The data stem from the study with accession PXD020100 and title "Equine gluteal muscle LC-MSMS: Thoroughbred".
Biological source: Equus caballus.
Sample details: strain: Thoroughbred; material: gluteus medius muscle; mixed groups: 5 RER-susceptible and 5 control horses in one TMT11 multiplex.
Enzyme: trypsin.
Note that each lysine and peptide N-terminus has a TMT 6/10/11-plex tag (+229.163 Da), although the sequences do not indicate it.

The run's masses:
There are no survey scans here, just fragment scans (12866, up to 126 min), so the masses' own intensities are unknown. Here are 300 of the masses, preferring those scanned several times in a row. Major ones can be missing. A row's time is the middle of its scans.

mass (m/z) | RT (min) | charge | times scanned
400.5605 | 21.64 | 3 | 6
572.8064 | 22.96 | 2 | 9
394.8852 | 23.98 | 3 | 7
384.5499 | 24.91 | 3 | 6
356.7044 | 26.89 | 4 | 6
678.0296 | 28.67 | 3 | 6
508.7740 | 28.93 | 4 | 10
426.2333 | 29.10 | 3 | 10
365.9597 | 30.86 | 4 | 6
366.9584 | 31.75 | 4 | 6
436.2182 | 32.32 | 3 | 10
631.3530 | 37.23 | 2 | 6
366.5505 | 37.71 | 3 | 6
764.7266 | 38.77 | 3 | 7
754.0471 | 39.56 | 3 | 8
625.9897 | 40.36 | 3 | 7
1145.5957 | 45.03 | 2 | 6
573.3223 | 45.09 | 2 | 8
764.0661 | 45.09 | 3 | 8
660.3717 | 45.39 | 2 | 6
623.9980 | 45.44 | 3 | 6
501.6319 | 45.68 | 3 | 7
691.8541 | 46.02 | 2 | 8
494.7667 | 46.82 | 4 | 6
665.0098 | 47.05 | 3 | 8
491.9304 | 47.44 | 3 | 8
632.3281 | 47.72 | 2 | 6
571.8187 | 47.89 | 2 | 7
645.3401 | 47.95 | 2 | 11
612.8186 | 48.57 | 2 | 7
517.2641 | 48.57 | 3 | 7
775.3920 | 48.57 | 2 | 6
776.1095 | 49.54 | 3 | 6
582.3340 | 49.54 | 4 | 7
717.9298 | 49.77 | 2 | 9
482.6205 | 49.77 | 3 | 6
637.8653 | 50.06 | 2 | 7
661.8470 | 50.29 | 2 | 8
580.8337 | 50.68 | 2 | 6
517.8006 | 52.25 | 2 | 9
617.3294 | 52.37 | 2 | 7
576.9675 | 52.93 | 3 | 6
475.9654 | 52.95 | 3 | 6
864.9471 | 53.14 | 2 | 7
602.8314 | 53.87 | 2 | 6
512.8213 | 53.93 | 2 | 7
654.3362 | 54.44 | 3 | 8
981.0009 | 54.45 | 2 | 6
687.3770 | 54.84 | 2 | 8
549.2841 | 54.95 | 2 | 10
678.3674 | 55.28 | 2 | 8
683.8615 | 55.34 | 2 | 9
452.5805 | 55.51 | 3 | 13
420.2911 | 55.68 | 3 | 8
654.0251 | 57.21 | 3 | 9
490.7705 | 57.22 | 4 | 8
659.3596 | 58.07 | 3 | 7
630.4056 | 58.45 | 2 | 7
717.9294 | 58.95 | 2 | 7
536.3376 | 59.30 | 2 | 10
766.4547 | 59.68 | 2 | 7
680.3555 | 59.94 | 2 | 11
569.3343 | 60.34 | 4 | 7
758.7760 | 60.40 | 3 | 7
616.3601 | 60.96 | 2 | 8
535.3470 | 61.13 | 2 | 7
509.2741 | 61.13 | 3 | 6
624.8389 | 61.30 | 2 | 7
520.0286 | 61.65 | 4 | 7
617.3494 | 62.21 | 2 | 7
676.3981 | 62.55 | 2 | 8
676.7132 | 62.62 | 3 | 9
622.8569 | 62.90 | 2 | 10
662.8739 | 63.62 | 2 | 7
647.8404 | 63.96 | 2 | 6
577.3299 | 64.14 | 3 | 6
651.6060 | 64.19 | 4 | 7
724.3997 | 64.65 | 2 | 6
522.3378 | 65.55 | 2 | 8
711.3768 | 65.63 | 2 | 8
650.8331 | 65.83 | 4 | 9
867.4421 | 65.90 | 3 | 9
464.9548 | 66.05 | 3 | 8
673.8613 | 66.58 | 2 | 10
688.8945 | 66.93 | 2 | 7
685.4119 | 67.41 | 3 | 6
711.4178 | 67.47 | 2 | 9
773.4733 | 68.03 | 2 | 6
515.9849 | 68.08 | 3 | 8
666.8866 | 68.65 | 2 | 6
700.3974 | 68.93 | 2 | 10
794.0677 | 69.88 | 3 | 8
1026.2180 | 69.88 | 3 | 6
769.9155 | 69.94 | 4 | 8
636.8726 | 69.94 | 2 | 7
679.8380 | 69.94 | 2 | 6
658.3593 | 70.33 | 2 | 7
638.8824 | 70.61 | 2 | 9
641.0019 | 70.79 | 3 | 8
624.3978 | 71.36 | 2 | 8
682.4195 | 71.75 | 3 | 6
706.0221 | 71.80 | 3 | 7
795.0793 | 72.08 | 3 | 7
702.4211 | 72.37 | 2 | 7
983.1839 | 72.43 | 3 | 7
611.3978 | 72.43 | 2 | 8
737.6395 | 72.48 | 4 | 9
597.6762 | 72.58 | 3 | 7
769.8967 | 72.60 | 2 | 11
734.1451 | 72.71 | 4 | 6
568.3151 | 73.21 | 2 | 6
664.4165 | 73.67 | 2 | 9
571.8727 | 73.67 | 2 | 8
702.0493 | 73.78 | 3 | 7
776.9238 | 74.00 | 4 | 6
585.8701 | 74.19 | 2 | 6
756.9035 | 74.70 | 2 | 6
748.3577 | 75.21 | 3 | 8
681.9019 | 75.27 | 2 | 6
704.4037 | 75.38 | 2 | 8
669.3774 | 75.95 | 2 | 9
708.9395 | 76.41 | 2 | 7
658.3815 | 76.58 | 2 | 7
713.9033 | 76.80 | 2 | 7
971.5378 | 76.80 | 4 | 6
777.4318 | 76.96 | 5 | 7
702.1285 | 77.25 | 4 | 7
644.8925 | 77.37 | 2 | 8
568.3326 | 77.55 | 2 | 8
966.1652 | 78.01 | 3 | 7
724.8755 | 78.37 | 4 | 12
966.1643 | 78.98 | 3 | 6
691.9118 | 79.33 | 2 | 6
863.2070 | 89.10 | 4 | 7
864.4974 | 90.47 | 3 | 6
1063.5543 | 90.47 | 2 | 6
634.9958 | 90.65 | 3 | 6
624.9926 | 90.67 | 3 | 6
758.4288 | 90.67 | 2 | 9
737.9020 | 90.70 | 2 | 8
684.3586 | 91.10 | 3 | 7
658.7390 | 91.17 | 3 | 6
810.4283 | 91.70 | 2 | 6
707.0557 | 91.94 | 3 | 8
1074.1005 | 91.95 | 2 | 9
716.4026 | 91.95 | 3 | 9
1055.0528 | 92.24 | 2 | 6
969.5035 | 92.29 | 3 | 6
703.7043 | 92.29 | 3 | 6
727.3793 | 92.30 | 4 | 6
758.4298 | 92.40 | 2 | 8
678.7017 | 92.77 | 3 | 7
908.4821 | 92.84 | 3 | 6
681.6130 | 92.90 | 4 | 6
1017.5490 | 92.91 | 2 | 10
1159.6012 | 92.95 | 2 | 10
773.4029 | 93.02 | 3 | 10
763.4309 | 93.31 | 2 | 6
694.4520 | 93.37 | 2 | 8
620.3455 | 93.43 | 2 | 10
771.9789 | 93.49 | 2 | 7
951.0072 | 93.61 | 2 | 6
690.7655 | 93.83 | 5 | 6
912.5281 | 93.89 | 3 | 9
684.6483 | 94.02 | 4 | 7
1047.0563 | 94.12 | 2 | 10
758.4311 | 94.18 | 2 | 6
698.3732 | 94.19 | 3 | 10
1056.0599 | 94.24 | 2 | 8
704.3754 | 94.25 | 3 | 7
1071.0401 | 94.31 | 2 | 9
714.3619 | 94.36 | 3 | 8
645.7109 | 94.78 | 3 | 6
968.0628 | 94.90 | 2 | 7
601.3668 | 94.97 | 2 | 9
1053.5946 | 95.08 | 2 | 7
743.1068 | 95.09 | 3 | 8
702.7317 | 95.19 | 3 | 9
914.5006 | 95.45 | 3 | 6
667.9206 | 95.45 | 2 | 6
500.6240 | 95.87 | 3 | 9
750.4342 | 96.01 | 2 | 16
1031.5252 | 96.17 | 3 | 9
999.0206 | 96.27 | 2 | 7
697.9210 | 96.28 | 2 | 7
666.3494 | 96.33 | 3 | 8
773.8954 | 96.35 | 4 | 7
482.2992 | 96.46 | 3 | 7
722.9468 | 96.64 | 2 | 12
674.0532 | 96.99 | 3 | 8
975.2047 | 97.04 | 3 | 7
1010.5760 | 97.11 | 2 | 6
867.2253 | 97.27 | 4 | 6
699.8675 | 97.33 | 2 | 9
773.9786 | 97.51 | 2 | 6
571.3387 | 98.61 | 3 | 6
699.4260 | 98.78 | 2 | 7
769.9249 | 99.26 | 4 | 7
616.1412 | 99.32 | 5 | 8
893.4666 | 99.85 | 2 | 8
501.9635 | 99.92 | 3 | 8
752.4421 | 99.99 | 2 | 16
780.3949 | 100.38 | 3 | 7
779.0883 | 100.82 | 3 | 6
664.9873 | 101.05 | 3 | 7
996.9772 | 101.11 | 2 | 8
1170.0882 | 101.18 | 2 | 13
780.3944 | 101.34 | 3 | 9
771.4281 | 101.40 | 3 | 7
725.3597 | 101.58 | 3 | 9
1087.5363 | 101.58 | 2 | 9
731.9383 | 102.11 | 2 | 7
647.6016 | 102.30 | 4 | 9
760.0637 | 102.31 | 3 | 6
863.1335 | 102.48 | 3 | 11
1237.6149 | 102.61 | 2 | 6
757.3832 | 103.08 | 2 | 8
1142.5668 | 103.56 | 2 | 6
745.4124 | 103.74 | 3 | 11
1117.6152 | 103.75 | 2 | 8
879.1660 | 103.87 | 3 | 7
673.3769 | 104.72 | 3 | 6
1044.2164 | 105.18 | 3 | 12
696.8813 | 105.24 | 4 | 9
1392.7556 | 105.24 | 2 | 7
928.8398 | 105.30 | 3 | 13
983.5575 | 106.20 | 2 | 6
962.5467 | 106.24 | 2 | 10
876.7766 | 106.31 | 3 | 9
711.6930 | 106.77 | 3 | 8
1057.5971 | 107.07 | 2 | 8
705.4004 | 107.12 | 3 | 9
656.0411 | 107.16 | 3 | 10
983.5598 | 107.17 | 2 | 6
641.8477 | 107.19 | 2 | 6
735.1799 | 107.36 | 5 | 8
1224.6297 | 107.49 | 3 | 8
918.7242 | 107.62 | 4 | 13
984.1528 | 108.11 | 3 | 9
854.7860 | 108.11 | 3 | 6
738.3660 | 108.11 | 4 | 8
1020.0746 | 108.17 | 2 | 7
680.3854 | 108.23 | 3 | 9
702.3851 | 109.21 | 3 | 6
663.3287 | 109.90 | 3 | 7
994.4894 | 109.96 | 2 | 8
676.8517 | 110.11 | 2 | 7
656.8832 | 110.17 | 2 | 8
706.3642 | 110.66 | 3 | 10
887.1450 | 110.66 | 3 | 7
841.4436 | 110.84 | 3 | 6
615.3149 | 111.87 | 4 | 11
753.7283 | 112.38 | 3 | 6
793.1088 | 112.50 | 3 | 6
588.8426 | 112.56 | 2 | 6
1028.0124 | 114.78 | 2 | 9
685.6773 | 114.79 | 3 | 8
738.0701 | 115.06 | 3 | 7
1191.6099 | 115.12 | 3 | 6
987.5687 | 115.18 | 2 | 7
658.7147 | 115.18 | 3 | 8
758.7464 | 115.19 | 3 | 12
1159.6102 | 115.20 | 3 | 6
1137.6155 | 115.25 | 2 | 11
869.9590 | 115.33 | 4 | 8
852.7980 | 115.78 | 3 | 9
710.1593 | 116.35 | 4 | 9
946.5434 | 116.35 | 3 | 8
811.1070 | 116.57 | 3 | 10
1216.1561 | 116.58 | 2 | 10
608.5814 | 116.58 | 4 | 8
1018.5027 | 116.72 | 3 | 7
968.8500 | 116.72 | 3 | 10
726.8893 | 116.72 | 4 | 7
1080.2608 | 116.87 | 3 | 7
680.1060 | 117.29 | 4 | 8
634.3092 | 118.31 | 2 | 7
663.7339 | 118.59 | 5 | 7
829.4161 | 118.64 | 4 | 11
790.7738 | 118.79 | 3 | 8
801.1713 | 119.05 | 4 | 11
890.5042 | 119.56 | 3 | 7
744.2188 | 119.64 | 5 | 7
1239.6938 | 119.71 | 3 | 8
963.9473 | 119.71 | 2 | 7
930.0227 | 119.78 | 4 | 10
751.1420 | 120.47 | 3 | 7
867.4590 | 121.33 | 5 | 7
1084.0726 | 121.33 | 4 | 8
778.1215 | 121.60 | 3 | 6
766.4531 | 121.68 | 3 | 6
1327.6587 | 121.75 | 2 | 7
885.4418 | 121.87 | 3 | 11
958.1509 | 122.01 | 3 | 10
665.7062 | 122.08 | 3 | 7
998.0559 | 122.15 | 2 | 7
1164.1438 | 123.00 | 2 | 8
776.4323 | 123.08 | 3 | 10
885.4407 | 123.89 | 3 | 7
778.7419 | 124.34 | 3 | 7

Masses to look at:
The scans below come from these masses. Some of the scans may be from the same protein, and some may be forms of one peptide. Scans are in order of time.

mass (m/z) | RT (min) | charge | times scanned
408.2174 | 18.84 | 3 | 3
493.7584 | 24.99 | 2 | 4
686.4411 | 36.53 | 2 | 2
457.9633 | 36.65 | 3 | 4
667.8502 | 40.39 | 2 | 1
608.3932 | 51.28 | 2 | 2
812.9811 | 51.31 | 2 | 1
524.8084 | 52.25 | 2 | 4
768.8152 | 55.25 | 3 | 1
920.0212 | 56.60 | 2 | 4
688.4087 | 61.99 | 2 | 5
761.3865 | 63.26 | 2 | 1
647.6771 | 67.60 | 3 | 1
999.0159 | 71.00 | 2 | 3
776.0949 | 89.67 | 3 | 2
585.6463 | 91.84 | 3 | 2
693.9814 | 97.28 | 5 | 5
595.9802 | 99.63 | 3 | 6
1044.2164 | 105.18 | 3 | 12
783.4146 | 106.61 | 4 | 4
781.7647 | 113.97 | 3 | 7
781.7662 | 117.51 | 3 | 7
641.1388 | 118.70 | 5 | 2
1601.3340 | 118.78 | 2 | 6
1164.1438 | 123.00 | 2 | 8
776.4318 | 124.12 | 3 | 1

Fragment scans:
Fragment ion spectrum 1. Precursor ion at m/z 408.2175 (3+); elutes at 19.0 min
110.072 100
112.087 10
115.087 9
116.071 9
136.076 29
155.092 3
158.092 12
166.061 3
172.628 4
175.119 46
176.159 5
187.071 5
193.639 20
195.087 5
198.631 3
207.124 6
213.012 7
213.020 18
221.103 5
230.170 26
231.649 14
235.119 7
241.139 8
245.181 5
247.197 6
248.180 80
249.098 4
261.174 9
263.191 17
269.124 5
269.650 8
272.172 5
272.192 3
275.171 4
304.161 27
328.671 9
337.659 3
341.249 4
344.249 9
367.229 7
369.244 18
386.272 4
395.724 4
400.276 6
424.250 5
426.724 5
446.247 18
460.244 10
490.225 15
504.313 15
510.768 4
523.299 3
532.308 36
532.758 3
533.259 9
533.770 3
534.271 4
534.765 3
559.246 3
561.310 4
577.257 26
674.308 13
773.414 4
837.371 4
Fragment matches:
175.12	y1
304.16	y2
490.23	y4
577.26	y5
674.31	y6
337.66	y6++
837.37	y7
386.27	b1
193.64	b1++
275.17	b2++
395.72	b5++
460.24	b6++
158.09	y1-NH3
559.25	y5-H2O
532.31	b2-NH3
773.41	b5-NH3
112.09	immonium R-NH3
136.08	immonium Y
230.17	tag ion
Sequences that fit:
1) RYPSGEER, confident

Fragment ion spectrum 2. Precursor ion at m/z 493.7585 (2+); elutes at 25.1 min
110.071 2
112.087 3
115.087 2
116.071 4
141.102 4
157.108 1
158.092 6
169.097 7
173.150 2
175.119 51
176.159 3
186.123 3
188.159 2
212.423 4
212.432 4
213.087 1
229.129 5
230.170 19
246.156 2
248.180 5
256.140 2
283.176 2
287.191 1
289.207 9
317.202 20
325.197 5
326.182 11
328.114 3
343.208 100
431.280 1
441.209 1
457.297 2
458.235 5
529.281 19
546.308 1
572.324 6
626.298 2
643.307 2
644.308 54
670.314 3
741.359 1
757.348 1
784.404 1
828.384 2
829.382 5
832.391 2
Fragment matches:
175.12	y1
246.16	y2
343.21	y3
458.24	y4
670.31	y6
317.20	b1
529.28	b3
644.31	b4
741.36	b5
157.11	y1-H2O
158.09	y1-NH3
229.13	y2-NH3
325.20	y3-H2O
326.18	y3-NH3
441.21	y4-NH3
626.30	b4-H2O
289.21	a1
141.10	int PA-CO
169.10	int PA
213.09	int PD
328.11	int PDD
112.09	immonium R-NH3
230.17	tag ion
Sequences that fit:
1) SPDDPAR, confident

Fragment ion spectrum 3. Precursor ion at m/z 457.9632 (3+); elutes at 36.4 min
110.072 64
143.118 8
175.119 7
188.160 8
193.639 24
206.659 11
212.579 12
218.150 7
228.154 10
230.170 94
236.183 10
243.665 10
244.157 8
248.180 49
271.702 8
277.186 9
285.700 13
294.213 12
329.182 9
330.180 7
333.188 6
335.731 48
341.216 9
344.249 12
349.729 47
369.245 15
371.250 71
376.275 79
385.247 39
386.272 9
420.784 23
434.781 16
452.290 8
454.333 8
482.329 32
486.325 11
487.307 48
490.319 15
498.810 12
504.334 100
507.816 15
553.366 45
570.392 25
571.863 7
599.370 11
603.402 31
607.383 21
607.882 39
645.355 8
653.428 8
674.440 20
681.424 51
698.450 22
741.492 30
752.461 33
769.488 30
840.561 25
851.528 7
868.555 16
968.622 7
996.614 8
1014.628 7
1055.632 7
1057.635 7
Fragment matches:
376.28	y1
504.33	y2
603.40	y3
674.44	y4
386.27	b1
193.64	b1++
570.39	b3
285.70	b3++
698.45	b4
349.73	b4++
769.49	b5
385.25	b5++
868.56	b6
434.78	b6++
996.61	b7
498.81	b7++
486.33	y2-H2O
487.31	y2-NH3
244.16	y2-NH3++
482.33	b2-NH3
553.37	b3-NH3
277.19	b3-NH3++
681.42	b4-NH3
341.22	b4-NH3++
752.46	b5-NH3
851.53	b6-NH3
741.49	a5
840.56	a6
968.62	a7
452.29	precursor-NH3+++
230.17	tag ion
Sequences that fit:
1) RIAQAVQK, confident

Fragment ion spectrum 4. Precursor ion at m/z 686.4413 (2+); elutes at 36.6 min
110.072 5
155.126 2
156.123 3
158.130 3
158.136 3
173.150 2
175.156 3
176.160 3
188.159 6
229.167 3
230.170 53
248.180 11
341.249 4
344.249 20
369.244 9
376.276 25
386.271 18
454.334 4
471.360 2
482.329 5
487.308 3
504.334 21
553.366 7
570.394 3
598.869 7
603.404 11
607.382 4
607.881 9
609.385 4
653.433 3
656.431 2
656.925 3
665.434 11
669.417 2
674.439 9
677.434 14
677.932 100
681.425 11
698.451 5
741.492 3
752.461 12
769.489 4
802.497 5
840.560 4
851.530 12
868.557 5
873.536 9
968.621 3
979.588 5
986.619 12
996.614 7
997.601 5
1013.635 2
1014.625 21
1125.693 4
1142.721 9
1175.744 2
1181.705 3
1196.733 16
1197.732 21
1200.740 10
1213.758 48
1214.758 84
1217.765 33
The same neutral mass as scan 3, at another charge and at about the same time. Recurring here: that scan's b4, b5, b6, b7, y1, y2, y3 and y4.
Fragment matches:
376.28	y1
504.33	y2
603.40	y3
674.44	y4
802.50	y5
873.54	y6
986.62	y7
386.27	b1
570.39	b3
698.45	b4
769.49	b5
868.56	b6
996.61	b7
487.31	y2-NH3
656.43	y4-H2O
482.33	b2-NH3
553.37	b3-NH3
681.43	b4-NH3
752.46	b5-NH3
851.53	b6-NH3
979.59	b7-NH3
471.36	a2
741.49	a5
840.56	a6
968.62	a7
677.43	precursor-H2O++
677.93	precursor-NH3++
230.17	tag ion
Sequences that fit:
1) RIAQAVQK, confident

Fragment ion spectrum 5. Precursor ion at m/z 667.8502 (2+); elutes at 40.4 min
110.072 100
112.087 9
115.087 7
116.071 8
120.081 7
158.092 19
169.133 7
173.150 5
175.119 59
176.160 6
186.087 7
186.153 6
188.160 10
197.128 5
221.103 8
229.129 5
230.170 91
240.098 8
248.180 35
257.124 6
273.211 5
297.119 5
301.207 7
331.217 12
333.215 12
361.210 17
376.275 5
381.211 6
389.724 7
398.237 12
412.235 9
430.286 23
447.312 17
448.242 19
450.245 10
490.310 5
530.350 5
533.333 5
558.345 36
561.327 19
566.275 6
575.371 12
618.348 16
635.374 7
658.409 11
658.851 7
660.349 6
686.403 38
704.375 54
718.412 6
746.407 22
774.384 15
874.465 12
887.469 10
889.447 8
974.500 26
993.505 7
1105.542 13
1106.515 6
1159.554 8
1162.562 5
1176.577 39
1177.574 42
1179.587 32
Fragment matches:
175.12	y1
774.38	y7
887.47	y8
974.50	y9
361.21	b1
448.24	b2
561.33	b3
618.35	b4
746.41	b5
874.47	b6
158.09	y1-NH3
229.13	y2-NH3
333.22	a1
533.33	a3
718.41	a5
658.85	precursor-H2O++
112.09	immonium R-NH3
230.17	tag ion
Sequences that fit:
1) MSLGQQQSAR, confident

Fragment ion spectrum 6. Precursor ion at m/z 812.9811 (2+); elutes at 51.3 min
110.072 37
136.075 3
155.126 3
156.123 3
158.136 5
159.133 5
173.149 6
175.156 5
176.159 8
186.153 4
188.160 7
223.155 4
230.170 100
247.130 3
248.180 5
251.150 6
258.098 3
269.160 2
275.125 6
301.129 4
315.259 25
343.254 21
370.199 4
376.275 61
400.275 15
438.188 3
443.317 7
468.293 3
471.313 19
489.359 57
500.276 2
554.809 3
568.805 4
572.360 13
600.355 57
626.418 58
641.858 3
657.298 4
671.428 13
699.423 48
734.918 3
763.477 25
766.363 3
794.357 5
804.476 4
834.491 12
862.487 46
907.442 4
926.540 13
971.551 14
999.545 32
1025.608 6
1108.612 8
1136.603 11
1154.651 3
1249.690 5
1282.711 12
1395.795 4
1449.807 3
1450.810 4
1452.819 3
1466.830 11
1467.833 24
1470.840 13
Fragment matches:
376.28	y1
489.36	y2
626.42	y3
763.48	y4
926.54	y5
1025.61	y6
1154.65	y7
1282.71	y9
641.86	y9++
343.25	b1
400.28	b2
471.31	b3
600.36	b4
699.42	b5
862.49	b6
999.55	b7
500.28	b7++
1136.60	b8
568.81	b8++
1249.69	b9
315.26	a1
443.32	a3
572.36	a4
671.43	a5
834.49	a6
971.55	a7
1108.61	a8
804.48	precursor-NH3++
223.16	int HL-CO
247.13	int HH-CO
251.15	int HL
275.13	int HH
301.13	int YH
438.19	int YHH
110.07	immonium H
136.08	immonium Y
230.17	tag ion
Sequences that fit:
1) IGAEVYHHLK, confident

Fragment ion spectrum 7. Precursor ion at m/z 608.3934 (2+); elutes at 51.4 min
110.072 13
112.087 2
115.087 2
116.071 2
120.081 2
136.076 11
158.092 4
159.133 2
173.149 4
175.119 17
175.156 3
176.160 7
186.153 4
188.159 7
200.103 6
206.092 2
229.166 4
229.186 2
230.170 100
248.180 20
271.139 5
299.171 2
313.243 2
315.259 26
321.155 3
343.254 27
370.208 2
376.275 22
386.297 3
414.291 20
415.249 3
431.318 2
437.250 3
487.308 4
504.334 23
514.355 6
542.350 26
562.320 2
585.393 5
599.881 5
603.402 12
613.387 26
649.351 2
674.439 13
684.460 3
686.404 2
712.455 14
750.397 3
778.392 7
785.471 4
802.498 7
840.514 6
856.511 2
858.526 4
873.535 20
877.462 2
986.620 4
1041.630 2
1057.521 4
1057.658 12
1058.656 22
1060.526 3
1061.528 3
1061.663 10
Compared with scan 3, the neutral mass is about 156.10 Da lighter. Recurring here: scan 3's y1, y2, y3 and y4. Shifted by that mass: scan 3's b3 to 414.29 (b2 here), b4 to 542.35 (b3 here), b5 to 613.39 (b4 here), b6 to 712.46 (b5 here), b7 to 840.51 (b6 here).
Fragment matches:
376.28	y1
504.33	y2
603.40	y3
674.44	y4
802.50	y5
873.54	y6
343.25	b1
414.29	b2
542.35	b3
613.39	b4
712.46	b5
840.51	b6
487.31	y2-NH3
585.39	y3-H2O
785.47	y5-NH3
856.51	y6-NH3
315.26	a1
386.30	a2
514.36	a3
684.46	a5
599.88	precursor-NH3++
200.10	int AQ
271.14	int AQA
299.17	int QAV
370.21	int AQAV
230.17	tag ion
Sequences that fit:
1) IAQAVQK, confident

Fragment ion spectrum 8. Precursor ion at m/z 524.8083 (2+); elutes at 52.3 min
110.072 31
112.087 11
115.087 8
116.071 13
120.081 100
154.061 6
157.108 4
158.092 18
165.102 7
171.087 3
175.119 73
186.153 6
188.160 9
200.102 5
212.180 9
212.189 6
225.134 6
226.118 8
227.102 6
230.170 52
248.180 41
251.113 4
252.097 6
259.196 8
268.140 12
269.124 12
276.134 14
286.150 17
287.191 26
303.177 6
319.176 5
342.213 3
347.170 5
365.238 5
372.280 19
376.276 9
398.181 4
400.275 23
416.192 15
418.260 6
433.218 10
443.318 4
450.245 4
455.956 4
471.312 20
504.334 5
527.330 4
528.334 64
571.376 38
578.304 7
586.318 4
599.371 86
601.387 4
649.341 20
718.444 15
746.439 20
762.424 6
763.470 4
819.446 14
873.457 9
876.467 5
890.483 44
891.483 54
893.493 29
Fragment matches:
175.12	y1
303.18	y2
450.25	y3
578.30	y5
649.34	y6
762.42	y7
287.19	b1
400.28	b2
471.31	b3
528.33	b4
599.37	b5
746.44	b6
157.11	y1-H2O
158.09	y1-NH3
286.15	y2-NH3
433.22	y3-NH3
259.20	a1
372.28	a2
443.32	a3
571.38	a5
718.44	a6
200.10	int AGA
276.13	int FQ
347.17	int AFQ
112.09	immonium R-NH3
120.08	immonium F
230.17	tag ion
Sequences that fit:
1) GIAGAFQR, confident

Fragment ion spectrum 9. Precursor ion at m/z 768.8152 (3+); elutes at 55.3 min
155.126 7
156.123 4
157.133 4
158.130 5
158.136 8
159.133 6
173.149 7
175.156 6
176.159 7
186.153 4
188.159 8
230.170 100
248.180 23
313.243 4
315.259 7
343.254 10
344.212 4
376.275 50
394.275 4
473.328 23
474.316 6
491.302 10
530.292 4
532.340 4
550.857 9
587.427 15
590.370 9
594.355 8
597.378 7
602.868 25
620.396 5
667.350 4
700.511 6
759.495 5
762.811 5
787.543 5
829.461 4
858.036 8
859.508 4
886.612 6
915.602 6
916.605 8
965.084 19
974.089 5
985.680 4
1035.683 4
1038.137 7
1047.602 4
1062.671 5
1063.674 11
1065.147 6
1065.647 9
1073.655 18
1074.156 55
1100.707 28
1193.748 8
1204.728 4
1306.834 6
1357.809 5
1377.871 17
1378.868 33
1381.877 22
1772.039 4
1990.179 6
Fragment matches:
376.28	y1
491.30	y2
590.37	y3
474.32	y4++
1204.73	y6
602.87	y6++
859.51	y11++
587.43	b1
700.51	b2
787.54	b3
394.28	b3++
886.61	b4
985.68	b5
1100.71	b6
550.86	b6++
1357.81	b8
858.04	b9++
965.08	b11++
594.36	y6-NH3++
762.81	precursor-H2O+++
230.17	tag ion
Sequences that fit:
1) KLSVVDQEKVDK, confident

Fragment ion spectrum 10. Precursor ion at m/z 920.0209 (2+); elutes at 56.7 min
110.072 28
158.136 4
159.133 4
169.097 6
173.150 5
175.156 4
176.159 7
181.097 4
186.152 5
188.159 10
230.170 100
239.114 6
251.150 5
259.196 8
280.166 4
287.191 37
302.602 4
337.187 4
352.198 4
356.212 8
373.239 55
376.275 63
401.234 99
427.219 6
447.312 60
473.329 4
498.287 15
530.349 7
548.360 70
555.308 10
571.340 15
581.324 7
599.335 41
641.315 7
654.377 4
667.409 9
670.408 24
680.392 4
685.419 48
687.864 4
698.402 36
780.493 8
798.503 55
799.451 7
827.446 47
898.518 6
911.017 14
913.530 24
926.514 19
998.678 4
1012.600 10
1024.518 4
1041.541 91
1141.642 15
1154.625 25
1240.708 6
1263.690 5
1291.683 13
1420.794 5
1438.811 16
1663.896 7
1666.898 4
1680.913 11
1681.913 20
Fragment matches:
376.28	y1
447.31	y2
548.36	y3
685.42	y4
798.50	y5
913.53	y6
1012.60	y7
1141.64	y8
1240.71	y9
1438.81	y11
287.19	b1
401.23	b2
498.29	b3
599.34	b4
698.40	b5
827.45	b6
926.51	b7
1041.54	b8
1154.63	b9
1291.68	b10
530.35	y3-H2O
667.41	y4-H2O
780.49	y5-H2O
1420.79	y11-H2O
581.32	b4-H2O
680.39	b5-H2O
1024.52	b8-NH3
687.86	b11-H2O++
259.20	a1
373.24	a2
571.34	a4
670.41	a5
799.45	a6
898.52	a7
1263.69	a10
911.02	precursor-H2O++
239.11	int HT
251.15	int LH
352.20	int LHT
427.22	int PTVE
641.32	int PTVEVD
110.07	immonium H
230.17	tag ion
Sequences that fit:
1) GNPTVEVDLHTAK, confident

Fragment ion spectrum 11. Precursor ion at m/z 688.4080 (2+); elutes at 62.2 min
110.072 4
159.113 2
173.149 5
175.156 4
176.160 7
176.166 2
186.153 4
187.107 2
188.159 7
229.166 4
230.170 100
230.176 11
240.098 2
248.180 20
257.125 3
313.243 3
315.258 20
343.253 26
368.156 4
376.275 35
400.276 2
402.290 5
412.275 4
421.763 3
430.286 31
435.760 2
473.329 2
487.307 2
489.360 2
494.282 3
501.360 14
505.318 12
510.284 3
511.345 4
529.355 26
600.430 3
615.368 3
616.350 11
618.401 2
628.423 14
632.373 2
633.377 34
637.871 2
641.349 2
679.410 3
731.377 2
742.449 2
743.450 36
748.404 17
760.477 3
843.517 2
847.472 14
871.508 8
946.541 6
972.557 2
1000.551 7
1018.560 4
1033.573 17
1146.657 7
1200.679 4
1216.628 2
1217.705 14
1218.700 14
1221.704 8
Fragment matches:
376.28	y1
505.32	y2
633.38	y3
748.40	y4
847.47	y5
946.54	y6
1033.57	y7
343.25	b1
430.29	b2
529.36	b3
628.42	b4
743.45	b5
871.51	b6
1000.55	b7
487.31	y2-H2O
615.37	y3-H2O
616.35	y3-NH3
731.38	y4-NH3
412.28	b2-H2O
511.35	b3-H2O
315.26	a1
402.29	a2
501.36	a3
600.43	a4
843.52	a6
972.56	a7
679.41	precursor-H2O++
159.11	int SV-CO
187.11	int SV
230.17	tag ion
Sequences that fit:
1) LSVVDQEK, confident

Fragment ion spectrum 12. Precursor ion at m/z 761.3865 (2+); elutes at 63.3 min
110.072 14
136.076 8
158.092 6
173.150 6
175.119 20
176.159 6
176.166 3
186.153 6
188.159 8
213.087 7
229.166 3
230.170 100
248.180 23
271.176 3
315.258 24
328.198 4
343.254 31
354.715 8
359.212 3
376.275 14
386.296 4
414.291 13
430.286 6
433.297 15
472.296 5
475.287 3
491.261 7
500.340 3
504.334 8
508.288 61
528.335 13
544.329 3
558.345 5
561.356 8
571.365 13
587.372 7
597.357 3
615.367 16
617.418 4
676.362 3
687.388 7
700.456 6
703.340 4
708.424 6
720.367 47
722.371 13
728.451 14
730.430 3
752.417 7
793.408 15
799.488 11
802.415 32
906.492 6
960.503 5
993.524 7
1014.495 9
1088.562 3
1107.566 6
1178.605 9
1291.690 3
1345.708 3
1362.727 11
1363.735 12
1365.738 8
Fragment matches:
175.12	y1
508.29	y4
720.37	y6
343.25	b1
430.29	b2
558.35	b3
687.39	b4
802.42	b5
1014.50	b7
158.09	y1-NH3
271.18	y2-NH3
328.20	y3-NH3
491.26	y4-NH3
703.34	y6-NH3
315.26	a1
136.08	immonium Y
230.17	tag ion
Sequences that fit:
1) LSQEDPDYGLR, confident

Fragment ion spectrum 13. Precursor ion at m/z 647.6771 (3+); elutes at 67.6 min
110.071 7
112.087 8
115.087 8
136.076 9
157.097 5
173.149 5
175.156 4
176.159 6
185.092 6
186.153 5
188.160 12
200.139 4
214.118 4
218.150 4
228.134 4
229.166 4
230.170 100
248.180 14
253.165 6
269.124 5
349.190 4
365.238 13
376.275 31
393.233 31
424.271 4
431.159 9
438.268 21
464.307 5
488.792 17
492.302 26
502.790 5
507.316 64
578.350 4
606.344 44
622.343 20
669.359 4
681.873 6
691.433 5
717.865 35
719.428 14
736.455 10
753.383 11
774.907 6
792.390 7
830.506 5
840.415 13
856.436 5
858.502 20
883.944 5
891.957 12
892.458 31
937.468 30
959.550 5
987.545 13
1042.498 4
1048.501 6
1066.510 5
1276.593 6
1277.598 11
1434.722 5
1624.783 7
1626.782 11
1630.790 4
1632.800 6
Fragment matches:
376.28	y1
507.32	y2
622.34	y3
753.38	y4
840.42	y5
937.47	y6
1066.51	y7
774.91	y11++
393.23	b1
492.30	b2
606.34	b3
719.43	b4
438.27	b5++
502.79	b6++
1434.72	b10
717.87	b10++
1048.50	y7-H2O
858.50	b5-NH3
987.55	b6-NH3
365.24	a1
464.31	a2
578.35	a3
691.43	a4
157.10	int PS-CO
185.09	int PS
200.14	int NL-CO
214.12	int VN
228.13	int NL
431.16	int PSMD
112.09	immonium R-NH3
136.08	immonium Y
230.17	tag ion
Sequences that fit:
1) YVNLREPSMDMK, confident

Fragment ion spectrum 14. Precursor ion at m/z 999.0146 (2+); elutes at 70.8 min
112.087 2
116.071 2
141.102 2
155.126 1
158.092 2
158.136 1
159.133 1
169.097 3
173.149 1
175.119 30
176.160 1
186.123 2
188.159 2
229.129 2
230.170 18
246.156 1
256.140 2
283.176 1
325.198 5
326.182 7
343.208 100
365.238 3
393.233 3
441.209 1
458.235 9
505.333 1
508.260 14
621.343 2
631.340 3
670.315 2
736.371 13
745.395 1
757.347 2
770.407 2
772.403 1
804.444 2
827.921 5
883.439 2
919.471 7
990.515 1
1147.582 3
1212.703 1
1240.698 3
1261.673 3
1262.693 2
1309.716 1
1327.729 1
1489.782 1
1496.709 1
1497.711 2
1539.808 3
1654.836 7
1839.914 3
Relative to scan 2, this peptide measures about 1010.51 Da heavier. The peaks in common include scan 2's y1, y2, y3, y4 and y6. Shifted by that mass: that scan's b1 to 1327.73 (b7 here), b3 to 1539.81 (b9 here), b4 to 1654.84 (b10 here).
Fragment matches:
175.12	y1
246.16	y2
343.21	y3
458.24	y4
670.32	y6
757.35	y7
1261.67	y9
631.34	y9++
1489.78	y11
745.40	y11++
393.23	b1
508.26	b2
621.34	b3
736.37	b4
883.44	b5
1240.70	b6
1327.73	b7
1539.81	b9
770.41	b9++
1654.84	b10
827.92	b10++
158.09	y1-NH3
229.13	y2-NH3
325.20	y3-H2O
326.18	y3-NH3
441.21	y4-NH3
1309.72	b7-H2O
365.24	a1
1212.70	a6
990.52	precursor-NH3++
141.10	int PA-CO
169.10	int PA
505.33	int FK
112.09	immonium R-NH3
230.17	tag ion
Sequences that fit:
1) YDLDFKSPDDPAR, confident

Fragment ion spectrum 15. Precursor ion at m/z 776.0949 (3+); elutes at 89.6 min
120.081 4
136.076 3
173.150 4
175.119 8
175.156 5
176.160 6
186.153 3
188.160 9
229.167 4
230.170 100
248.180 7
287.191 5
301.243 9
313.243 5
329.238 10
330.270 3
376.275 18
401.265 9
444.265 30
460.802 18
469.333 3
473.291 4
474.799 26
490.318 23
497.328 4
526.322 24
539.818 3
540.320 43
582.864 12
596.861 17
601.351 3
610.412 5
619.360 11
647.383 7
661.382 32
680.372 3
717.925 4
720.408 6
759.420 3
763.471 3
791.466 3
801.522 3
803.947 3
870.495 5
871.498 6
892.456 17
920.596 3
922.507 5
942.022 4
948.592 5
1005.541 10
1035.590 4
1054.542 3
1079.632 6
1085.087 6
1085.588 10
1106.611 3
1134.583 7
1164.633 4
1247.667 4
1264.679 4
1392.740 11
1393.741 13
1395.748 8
Fragment matches:
376.28	y1
490.32	y2
619.36	y3
720.41	y4
892.46	y6
1005.54	y7
1134.58	y8
1247.67	y9
942.02	y12++
329.24	b1
444.27	b2
801.52	b3
401.27	b3++
948.59	b4
474.80	b4++
1079.63	b5
540.32	b5++
596.86	b6++
661.38	b7++
717.93	b8++
803.95	b10++
473.29	y2-NH3
601.35	y3-H2O
759.42	y5-H2O
301.24	a1
920.60	a4
120.08	immonium F
230.17	tag ion
Sequences that fit:
1) VDKFMIELDGTENK, confident

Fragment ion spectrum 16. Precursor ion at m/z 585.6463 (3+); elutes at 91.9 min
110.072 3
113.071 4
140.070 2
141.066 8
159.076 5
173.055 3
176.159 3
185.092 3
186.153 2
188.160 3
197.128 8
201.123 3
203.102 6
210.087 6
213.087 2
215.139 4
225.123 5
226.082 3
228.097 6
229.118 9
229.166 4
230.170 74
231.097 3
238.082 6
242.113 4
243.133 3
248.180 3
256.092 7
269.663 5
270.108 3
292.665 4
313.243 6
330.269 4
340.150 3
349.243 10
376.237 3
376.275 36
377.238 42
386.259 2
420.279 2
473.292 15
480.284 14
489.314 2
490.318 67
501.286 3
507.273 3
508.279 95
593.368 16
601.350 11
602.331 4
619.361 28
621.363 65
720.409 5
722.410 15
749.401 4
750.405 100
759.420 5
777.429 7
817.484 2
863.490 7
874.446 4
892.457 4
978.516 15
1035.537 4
Relative to scan 15, this peptide measures about 571.35 Da lighter. The peaks in common include scan 15's y1, y2, y3, y4 and y6. Moved by the same mass: scan 15's b4 to 377.24 (b1 here), b5 to 508.28 (b2 here).
Fragment matches:
376.28	y1
490.32	y2
619.36	y3
720.41	y4
777.43	y5
892.46	y6
377.24	b1
508.28	b2
621.36	b3
750.41	b4
863.49	b5
978.52	b6
1035.54	b7
473.29	y2-NH3
601.35	y3-H2O
602.33	y3-NH3
759.42	y5-H2O
874.45	y6-H2O
349.24	a1
480.28	a2
593.37	a3
722.41	a4
141.07	int GT-H2O
159.08	int GT
173.06	int DG
201.12	int LD-CO
203.10	int TE-CO
213.09	int TE-H2O
215.14	int IE-CO
225.12	int IE-H2O
229.12	int LD
231.10	int TE
243.13	int IE
230.17	tag ion
Sequences that fit:
1) FMIELDGTENK, confident

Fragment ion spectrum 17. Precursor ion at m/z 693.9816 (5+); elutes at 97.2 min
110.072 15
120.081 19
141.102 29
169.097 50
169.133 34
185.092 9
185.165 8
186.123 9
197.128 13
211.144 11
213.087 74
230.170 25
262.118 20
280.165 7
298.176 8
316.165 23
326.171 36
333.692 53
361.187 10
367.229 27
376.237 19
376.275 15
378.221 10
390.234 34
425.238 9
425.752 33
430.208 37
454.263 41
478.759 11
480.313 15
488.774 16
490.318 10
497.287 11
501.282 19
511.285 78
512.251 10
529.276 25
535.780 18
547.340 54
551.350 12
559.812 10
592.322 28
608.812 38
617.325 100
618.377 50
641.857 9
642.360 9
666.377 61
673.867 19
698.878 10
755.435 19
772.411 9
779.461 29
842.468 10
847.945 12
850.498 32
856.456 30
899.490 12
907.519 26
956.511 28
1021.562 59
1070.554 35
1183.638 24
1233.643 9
Fragment matches:
376.28	y1
490.32	y2
547.34	y3
618.38	y4
755.44	y5
378.22	y5++
842.47	y6
899.49	y7
956.51	y8
478.76	y8++
1070.55	y9
535.78	y9++
1183.64	y10
592.32	y10++
641.86	y11++
698.88	y12++
772.41	y13++
856.46	y15++
367.23	b1
480.31	b2
551.35	b3
666.38	b4
333.69	b4++
779.46	b5
390.23	b5++
850.50	b6
425.75	b6++
907.52	b7
454.26	b7++
1021.56	b8
511.29	b8++
559.81	b9++
1233.64	b10
617.33	b10++
673.87	b11++
847.95	y15-NH3++
608.81	b10-NH3++
141.10	int PA-CO
169.10	int PA
169.13	int PV-CO
185.09	int PD-CO
197.13	int PV
211.14	int LP
213.09	int PD
262.12	int FN
316.17	int PAF
326.17	int PDL
361.19	int FNV
425.24	int PDLV
430.21	int PAFN
529.28	int PAFNV
642.36	int PAFNVI
110.07	immonium H
120.08	immonium F
230.17	tag ion
Sequences that fit:
1) HIADLAGNPDLVLPVPAFNVINGGSHAGNK, confident

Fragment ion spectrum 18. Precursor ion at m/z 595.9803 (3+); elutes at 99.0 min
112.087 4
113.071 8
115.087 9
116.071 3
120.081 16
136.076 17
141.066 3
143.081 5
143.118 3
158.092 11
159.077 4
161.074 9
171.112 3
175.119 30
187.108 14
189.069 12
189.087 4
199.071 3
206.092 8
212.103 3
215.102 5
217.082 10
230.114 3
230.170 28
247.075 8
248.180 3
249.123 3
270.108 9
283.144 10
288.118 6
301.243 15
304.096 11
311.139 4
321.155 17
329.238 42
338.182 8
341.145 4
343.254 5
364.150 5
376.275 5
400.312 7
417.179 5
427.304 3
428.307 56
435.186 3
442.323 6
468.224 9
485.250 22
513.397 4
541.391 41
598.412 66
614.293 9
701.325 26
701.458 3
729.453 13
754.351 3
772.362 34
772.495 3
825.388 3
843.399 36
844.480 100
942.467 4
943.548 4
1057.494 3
Fragment matches:
175.12	y1
338.18	y2
485.25	y3
614.29	y4
701.33	y5
772.36	y6
843.40	y7
942.47	y8
1057.49	y9
329.24	b1
428.31	b2
541.39	b3
598.41	b4
729.45	b5
844.48	b6
943.55	b7
158.09	y1-NH3
321.16	y2-NH3
468.22	y3-NH3
754.35	y6-H2O
825.39	y7-H2O
301.24	a1
400.31	a2
513.40	a3
701.46	a5
115.09	int AA-CO
141.07	int AS-H2O
143.08	int AA
143.12	int IG-CO
159.08	int AS
161.07	int GM-CO
171.11	int IG
187.11	int DV-CO
189.07	int GM
189.09	int SE-CO
199.07	int SE-H2O
212.10	int AAS-H2O
215.10	int DV
217.08	int SE
230.11	int AAS
247.08	int MD
270.11	int ASE-H2O
283.14	int FY-CO
288.12	int ASE
304.10	int GMD
311.14	int FY
364.15	int SEF
417.18	int IGMD
435.19	int ASEF
112.09	immonium R-NH3
120.08	immonium F
136.08	immonium Y
230.17	tag ion
Sequences that fit:
1) VVIGMDVAASEFYR, confident

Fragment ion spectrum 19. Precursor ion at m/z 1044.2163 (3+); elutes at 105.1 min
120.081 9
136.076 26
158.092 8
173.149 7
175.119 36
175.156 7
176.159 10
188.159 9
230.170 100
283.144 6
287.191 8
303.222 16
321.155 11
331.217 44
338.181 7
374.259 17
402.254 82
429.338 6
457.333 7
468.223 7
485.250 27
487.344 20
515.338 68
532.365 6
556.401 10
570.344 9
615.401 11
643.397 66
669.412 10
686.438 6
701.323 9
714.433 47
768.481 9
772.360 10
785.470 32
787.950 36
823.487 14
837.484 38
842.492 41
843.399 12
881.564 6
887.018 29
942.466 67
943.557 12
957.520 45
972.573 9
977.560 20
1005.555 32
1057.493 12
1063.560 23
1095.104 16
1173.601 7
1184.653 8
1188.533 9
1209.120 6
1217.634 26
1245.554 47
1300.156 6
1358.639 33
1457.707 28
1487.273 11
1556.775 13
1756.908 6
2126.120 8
Against scan 18, the neutral mass is about 1344.71 Da heavier. Shared peaks include scan 18's y1, y2, y3, y5, y6, y7, y8 and y9.
Fragment matches:
175.12	y1
338.18	y2
485.25	y3
701.32	y5
772.36	y6
843.40	y7
942.47	y8
1057.49	y9
1188.53	y10
1245.55	y11
1358.64	y12
1457.71	y13
1556.78	y14
957.52	y15++
2126.12	y17
1063.56	y17++
1173.60	y19++
1209.12	y20++
331.22	b1
402.25	b2
515.34	b3
643.40	b4
714.43	b5
785.47	b6
842.49	b7
1005.56	b8
1217.63	b10
787.95	b11++
837.48	b12++
887.02	b13++
943.56	b14++
1095.10	b17++
158.09	y1-NH3
321.16	y2-NH3
468.22	y3-NH3
1300.16	y22-NH3++
303.22	a1
374.26	a2
487.34	a3
615.40	a4
686.44	a5
977.56	a8
429.34	int KV-CO
457.33	int KV
556.40	int KVV
570.34	int PDK
669.41	int PDKV
768.48	int PDKVV
881.56	int PDKVVI
120.08	immonium F
136.08	immonium Y
230.17	tag ion
Sequences that fit:
1) TAIQAAGYPDKVVIGMDVAASEFYR, confident

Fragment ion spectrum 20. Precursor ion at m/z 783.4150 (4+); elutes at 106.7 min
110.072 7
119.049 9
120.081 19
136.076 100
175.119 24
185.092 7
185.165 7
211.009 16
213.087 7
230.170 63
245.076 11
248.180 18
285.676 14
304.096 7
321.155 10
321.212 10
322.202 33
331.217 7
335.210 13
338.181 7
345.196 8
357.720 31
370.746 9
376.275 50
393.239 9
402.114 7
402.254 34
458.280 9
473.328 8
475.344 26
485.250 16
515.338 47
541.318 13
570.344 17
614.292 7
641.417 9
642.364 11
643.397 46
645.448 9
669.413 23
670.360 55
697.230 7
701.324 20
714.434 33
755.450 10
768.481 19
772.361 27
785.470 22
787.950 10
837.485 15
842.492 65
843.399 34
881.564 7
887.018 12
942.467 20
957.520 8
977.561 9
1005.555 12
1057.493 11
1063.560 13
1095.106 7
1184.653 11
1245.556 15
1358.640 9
Same neutral mass as scan 19, at another charge, but 2 min later. Shared peaks include scan 19's y6, y7, y8, y9, y11, y12, y15++ and y17++.
Fragment matches:
175.12	y1
338.18	y2
485.25	y3
614.29	y4
701.32	y5
772.36	y6
843.40	y7
942.47	y8
1057.49	y9
1245.56	y11
1358.64	y12
957.52	y15++
1063.56	y17++
331.22	b1
402.25	b2
515.34	b3
643.40	b4
714.43	b5
785.47	b6
842.49	b7
1005.56	b8
787.95	b11++
837.49	b12++
887.02	b13++
1095.11	b17++
321.16	y2-NH3
977.56	a8
185.09	int PD-CO
213.09	int PD
304.10	int GMD
570.34	int PDK
669.41	int PDKV
768.48	int PDKVV
881.56	int PDKVVI
120.08	immonium F
136.08	immonium Y
230.17	tag ion
Sequences that fit:
1) TAIQAAGYPDKVVIGMDVAASEFYR, confident

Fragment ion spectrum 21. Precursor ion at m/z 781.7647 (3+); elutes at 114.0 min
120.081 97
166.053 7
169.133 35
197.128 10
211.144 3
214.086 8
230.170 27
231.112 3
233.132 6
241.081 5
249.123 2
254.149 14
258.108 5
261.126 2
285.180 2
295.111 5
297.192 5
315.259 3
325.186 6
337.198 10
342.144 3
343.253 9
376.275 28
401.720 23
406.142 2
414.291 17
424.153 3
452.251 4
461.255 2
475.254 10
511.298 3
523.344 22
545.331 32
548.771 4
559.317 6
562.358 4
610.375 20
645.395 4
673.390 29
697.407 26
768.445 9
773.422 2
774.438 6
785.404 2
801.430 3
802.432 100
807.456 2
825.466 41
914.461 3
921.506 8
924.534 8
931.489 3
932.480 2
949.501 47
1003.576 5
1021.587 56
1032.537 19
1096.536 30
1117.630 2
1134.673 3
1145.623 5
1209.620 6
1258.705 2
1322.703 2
Fragment matches:
376.28	y1
523.34	y2
610.38	y3
697.41	y4
768.45	y5
825.47	y6
924.53	y7
1021.59	y8
511.30	y8++
1134.67	y9
343.25	b1
414.29	b2
545.33	b3
673.39	b4
802.43	b5
949.50	b6
1096.54	b7
1209.62	b8
1322.70	b9
807.46	y6-H2O
1003.58	y8-H2O
785.40	b5-NH3
931.49	b6-H2O
932.48	b6-NH3
1032.54	b7-CH4SO
1145.62	b8-CH4SO
1258.71	b9-CH4SO
315.26	a1
645.40	a4
774.44	a5
921.51	a6
169.13	int PV-CO
197.13	int PV
211.14	int LP
233.13	int M[+15.9949]I-CO
254.15	int PVG
258.11	int QE
261.13	int M[+15.9949]I
295.11	int FM[+15.9949]
325.19	int PVGA
406.14	int EFM[+15.9949]-H2O
424.15	int EFM[+15.9949]
120.08	immonium F
230.17	tag ion
Sequences that fit:
1) LAMQEFM[+15.9949]ILPVGASSFK, confident

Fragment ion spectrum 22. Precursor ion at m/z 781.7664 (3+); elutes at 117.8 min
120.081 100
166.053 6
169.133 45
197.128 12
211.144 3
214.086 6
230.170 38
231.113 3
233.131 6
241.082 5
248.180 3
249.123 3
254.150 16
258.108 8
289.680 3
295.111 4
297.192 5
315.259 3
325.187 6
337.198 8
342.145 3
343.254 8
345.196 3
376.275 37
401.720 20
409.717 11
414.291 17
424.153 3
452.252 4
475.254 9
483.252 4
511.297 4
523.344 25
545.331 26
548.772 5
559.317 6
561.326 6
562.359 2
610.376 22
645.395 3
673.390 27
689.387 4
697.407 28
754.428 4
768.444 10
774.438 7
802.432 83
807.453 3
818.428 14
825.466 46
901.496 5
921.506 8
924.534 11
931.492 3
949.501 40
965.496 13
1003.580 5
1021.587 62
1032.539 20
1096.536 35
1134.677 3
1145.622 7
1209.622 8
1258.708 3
Same precursor as scan 21, but 4 min later. Recurring here: scan 21's y3, y4, y5, y6, y7, y8, y8++ and y9.
Fragment matches:
376.28	y1
523.34	y2
610.38	y3
697.41	y4
768.44	y5
825.47	y6
924.53	y7
1021.59	y8
511.30	y8++
1134.68	y9
965.50	y15++
343.25	b1
414.29	b2
545.33	b3
673.39	b4
802.43	b5
949.50	b6
1096.54	b7
1209.62	b8
807.45	y6-H2O
1003.58	y8-H2O
689.39	y11-NH3++
931.49	b6-H2O
1032.54	b7-CH4SO
1145.62	b8-CH4SO
1258.71	b9-CH4SO
315.26	a1
645.40	a4
774.44	a5
921.51	a6
169.13	int PV-CO
197.13	int PV
211.14	int LP
254.15	int PVG
258.11	int QE
295.11	int FM[+15.9949]
325.19	int PVGA
424.15	int EFM[+15.9949]
120.08	immonium F
230.17	tag ion
Sequences that fit:
1) LAMQEFM[+15.9949]ILPVGASSFK, confident

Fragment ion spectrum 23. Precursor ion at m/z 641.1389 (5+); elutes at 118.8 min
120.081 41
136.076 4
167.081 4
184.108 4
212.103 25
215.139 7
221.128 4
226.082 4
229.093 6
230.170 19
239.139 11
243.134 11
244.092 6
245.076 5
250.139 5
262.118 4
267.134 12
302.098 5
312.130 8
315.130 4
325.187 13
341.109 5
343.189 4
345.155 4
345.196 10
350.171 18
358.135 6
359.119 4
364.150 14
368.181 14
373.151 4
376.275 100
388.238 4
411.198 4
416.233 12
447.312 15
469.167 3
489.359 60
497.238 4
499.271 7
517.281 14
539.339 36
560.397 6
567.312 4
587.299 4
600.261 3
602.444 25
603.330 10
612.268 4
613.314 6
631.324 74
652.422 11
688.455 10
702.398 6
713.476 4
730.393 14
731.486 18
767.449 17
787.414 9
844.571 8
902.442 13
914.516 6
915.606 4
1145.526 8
Fragment matches:
376.28	y1
489.36	y2
602.44	y3
731.49	y4
844.57	y5
915.61	y6
345.20	b1
416.23	b2
517.28	b3
631.32	b4
730.39	b5
787.41	b6
902.44	b7
1145.53	b10
713.48	y4-H2O
499.27	b3-H2O
613.31	b4-H2O
388.24	a2
603.33	a4
702.40	a5
184.11	int PN-CO
212.10	int PN
215.14	int LE-CO
226.08	int EN-H2O
229.09	int NN
243.13	int LE
244.09	int EN
245.08	int DE
262.12	int GGF
302.10	int GDE
315.13	int NEA
325.19	int PNI
358.14	int ENN
359.12	int GDEG
567.31	int PNILE
120.08	immonium F
230.17	tag ion
Sequences that fit:
1) DATNVGDEGGFAPNILENNEALELLK, confident

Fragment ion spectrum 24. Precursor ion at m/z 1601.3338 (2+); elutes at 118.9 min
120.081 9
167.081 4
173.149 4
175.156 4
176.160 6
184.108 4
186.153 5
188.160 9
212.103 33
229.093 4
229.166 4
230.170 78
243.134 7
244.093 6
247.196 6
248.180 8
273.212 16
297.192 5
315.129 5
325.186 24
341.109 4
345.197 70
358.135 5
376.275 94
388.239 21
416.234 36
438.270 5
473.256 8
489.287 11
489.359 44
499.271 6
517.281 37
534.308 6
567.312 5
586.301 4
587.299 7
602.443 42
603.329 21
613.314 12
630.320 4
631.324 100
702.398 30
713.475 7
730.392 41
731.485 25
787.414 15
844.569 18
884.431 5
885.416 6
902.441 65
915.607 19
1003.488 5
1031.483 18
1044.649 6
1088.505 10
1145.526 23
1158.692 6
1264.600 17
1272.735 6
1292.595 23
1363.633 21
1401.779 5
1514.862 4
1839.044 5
Same neutral mass as scan 23, at another charge and at about the same time. The peaks in common include scan 23's b7, b10, y1, y2, y3, y4, y5 and y6.
Fragment matches:
376.28	y1
489.36	y2
602.44	y3
731.49	y4
844.57	y5
915.61	y6
1044.65	y7
1158.69	y8
1272.74	y9
1401.78	y10
1514.86	y11
1839.04	y14
345.20	b1
416.23	b2
517.28	b3
631.32	b4
730.39	b5
787.41	b6
902.44	b7
1031.48	b8
1088.51	b9
1145.53	b10
1292.60	b11
1363.63	b12
713.48	y4-H2O
499.27	b3-H2O
613.31	b4-H2O
884.43	b7-H2O
885.42	b7-NH3
388.24	a2
489.29	a3
603.33	a4
702.40	a5
1003.49	a8
1264.60	a11
184.11	int PN-CO
212.10	int PN
229.09	int NN
243.13	int LE
244.09	int EN
315.13	int NEA
325.19	int PNI
358.14	int ENN
438.27	int PNIL
567.31	int PNILE
120.08	immonium F
230.17	tag ion
Sequences that fit:
1) DATNVGDEGGFAPNILENNEALELLK, confident

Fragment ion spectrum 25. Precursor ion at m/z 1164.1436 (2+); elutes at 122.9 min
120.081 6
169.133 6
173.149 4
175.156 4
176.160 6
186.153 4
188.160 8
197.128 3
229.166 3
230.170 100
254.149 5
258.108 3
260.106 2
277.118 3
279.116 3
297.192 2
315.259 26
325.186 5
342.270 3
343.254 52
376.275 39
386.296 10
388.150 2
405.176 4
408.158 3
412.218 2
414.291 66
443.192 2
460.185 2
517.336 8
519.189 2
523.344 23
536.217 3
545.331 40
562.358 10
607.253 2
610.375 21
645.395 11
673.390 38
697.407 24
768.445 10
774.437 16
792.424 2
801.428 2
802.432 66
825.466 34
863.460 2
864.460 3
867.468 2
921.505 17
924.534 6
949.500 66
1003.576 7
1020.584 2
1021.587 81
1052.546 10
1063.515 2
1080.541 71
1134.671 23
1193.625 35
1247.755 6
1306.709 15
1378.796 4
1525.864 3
Relative to scan 21, the neutral mass is about 16.00 Da lighter. Shared peaks include scan 21's y2, y3, y4, y5, y6, y7, y8 and y9. Moved by the same mass: that scan's b7 to 1080.54, b8 to 1193.63, b9 to 1306.71.
Fragment matches:
376.28	y1
523.34	y2
610.38	y3
697.41	y4
768.45	y5
825.47	y6
924.53	y7
1021.59	y8
1134.67	y9
1247.76	y10
1378.80	y11
1525.86	y12
343.25	b1
414.29	b2
545.33	b3
673.39	b4
802.43	b5
949.50	b6
1080.54	b7
1193.63	b8
1306.71	b9
1003.58	y8-H2O
1063.52	b7-NH3
315.26	a1
386.30	a2
517.34	a3
645.40	a4
774.44	a5
921.51	a6
1052.55	a7
169.13	int PV-CO
197.13	int PV
254.15	int PVG
258.11	int QE
260.11	int MQ
277.12	int EF
279.12	int FM
325.19	int PVGA
405.18	int QEF
408.16	int EFM
412.22	int PVGAS
460.19	int AMQE
536.22	int MQEF
120.08	immonium F
230.17	tag ion
Sequences that fit:
1) LAMQEFMILPVGASSFK, confident

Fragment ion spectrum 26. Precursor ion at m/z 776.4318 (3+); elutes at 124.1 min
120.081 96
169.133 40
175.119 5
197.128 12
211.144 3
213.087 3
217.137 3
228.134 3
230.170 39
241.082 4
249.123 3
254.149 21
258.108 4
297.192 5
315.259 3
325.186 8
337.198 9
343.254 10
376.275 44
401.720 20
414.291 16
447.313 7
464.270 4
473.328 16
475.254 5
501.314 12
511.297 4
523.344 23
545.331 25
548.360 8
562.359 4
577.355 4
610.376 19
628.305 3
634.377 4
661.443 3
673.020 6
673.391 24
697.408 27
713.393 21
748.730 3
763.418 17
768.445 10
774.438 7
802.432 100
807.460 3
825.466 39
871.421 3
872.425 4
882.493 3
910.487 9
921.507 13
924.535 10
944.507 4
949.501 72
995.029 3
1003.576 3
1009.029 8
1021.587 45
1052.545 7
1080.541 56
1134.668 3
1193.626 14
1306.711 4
The same neutral mass as scan 25, in a different charge state. Shared peaks include scan 25's y2, y3, y4, y5, y6, y7, y8 and y9.
Fragment matches:
376.28	y1
523.34	y2
610.38	y3
697.41	y4
768.45	y5
825.47	y6
924.54	y7
1021.59	y8
511.30	y8++
1134.67	y9
343.25	b1
414.29	b2
545.33	b3
673.39	b4
802.43	b5
949.50	b6
1080.54	b7
1193.63	b8
1306.71	b9
807.46	y6-H2O
1003.58	y8-H2O
315.26	a1
774.44	a5
921.51	a6
1052.55	a7
169.13	int PV-CO
197.13	int PV
211.14	int LP
228.13	int VGA
254.15	int PVG
258.11	int QE
325.19	int PVGA
120.08	immonium F
230.17	tag ion
Sequences that fit:
1) LAMQEFMILPVGASSFK, confident

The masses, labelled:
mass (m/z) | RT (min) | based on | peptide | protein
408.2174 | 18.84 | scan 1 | RYPSGEER | NDUFS8
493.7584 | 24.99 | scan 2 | SPDDPAR | ENO3
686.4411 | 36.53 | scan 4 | RIAQAVQK | ENO3
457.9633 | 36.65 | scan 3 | RIAQAVQK | ENO3
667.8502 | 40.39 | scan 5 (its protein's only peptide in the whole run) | MSLGQQQSAR | LMCD1 (rests on one peptide)
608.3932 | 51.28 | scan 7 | IAQAVQK | ENO3
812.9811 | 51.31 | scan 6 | IGAEVYHHLK | ENO3
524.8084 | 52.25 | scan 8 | GIAGAFQR | ATP5MF
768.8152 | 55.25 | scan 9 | KLSVVDQEKVDK | ENO3
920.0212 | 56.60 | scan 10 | GNPTVEVDLHTAK | ENO3
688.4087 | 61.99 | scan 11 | LSVVDQEK | ENO3
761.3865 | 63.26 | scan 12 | LSQEDPDYGLR | CAT
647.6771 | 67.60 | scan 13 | YVNLREPSMDMK | NDUFS8
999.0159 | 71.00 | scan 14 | YDLDFKSPDDPAR | ENO3
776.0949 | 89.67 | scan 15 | VDKFMIELDGTENK | ENO3
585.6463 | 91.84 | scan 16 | FMIELDGTENK | ENO3
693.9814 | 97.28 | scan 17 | HIADLAGNPDLVLPVPAFNVINGGSHAGNK | ENO3
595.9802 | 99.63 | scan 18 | VVIGMDVAASEFYR | ENO3
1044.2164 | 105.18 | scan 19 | TAIQAAGYPDKVVIGMDVAASEFYR | ENO3
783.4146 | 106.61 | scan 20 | TAIQAAGYPDKVVIGMDVAASEFYR | ENO3
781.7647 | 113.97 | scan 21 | LAMQEFM[+15.9949]ILPVGASSFK | ENO3
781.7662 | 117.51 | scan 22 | LAMQEFM[+15.9949]ILPVGASSFK | ENO3
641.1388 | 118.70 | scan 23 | DATNVGDEGGFAPNILENNEALELLK | ENO3
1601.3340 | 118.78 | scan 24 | DATNVGDEGGFAPNILENNEALELLK | ENO3
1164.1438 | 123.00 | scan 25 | LAMQEFMILPVGASSFK | ENO3
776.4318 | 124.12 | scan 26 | LAMQEFMILPVGASSFK | ENO3

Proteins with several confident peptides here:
- Scans 1 and 13: 2 peptides of NADH dehydrogenase [ubiquinone] iron-sulfur protein 8, mitochondrial (NDUFS8, A0A9L0TR49). These scans cover residues 38-49 and 103-110 of its 215 residues.
- Scans 2, 3, 4, 6, 7, 9, 10, 11, 14, 15, 16, 17, 18, 19, 20, 21, 22, 23, 24, 25 and 26: 15 peptides of Beta-enolase (ENO3, F7C959). These scans cover residues 30-42, 95-117, 147-193, 198-207, 217-267, 271-283 and 341-348 of its 448 residues.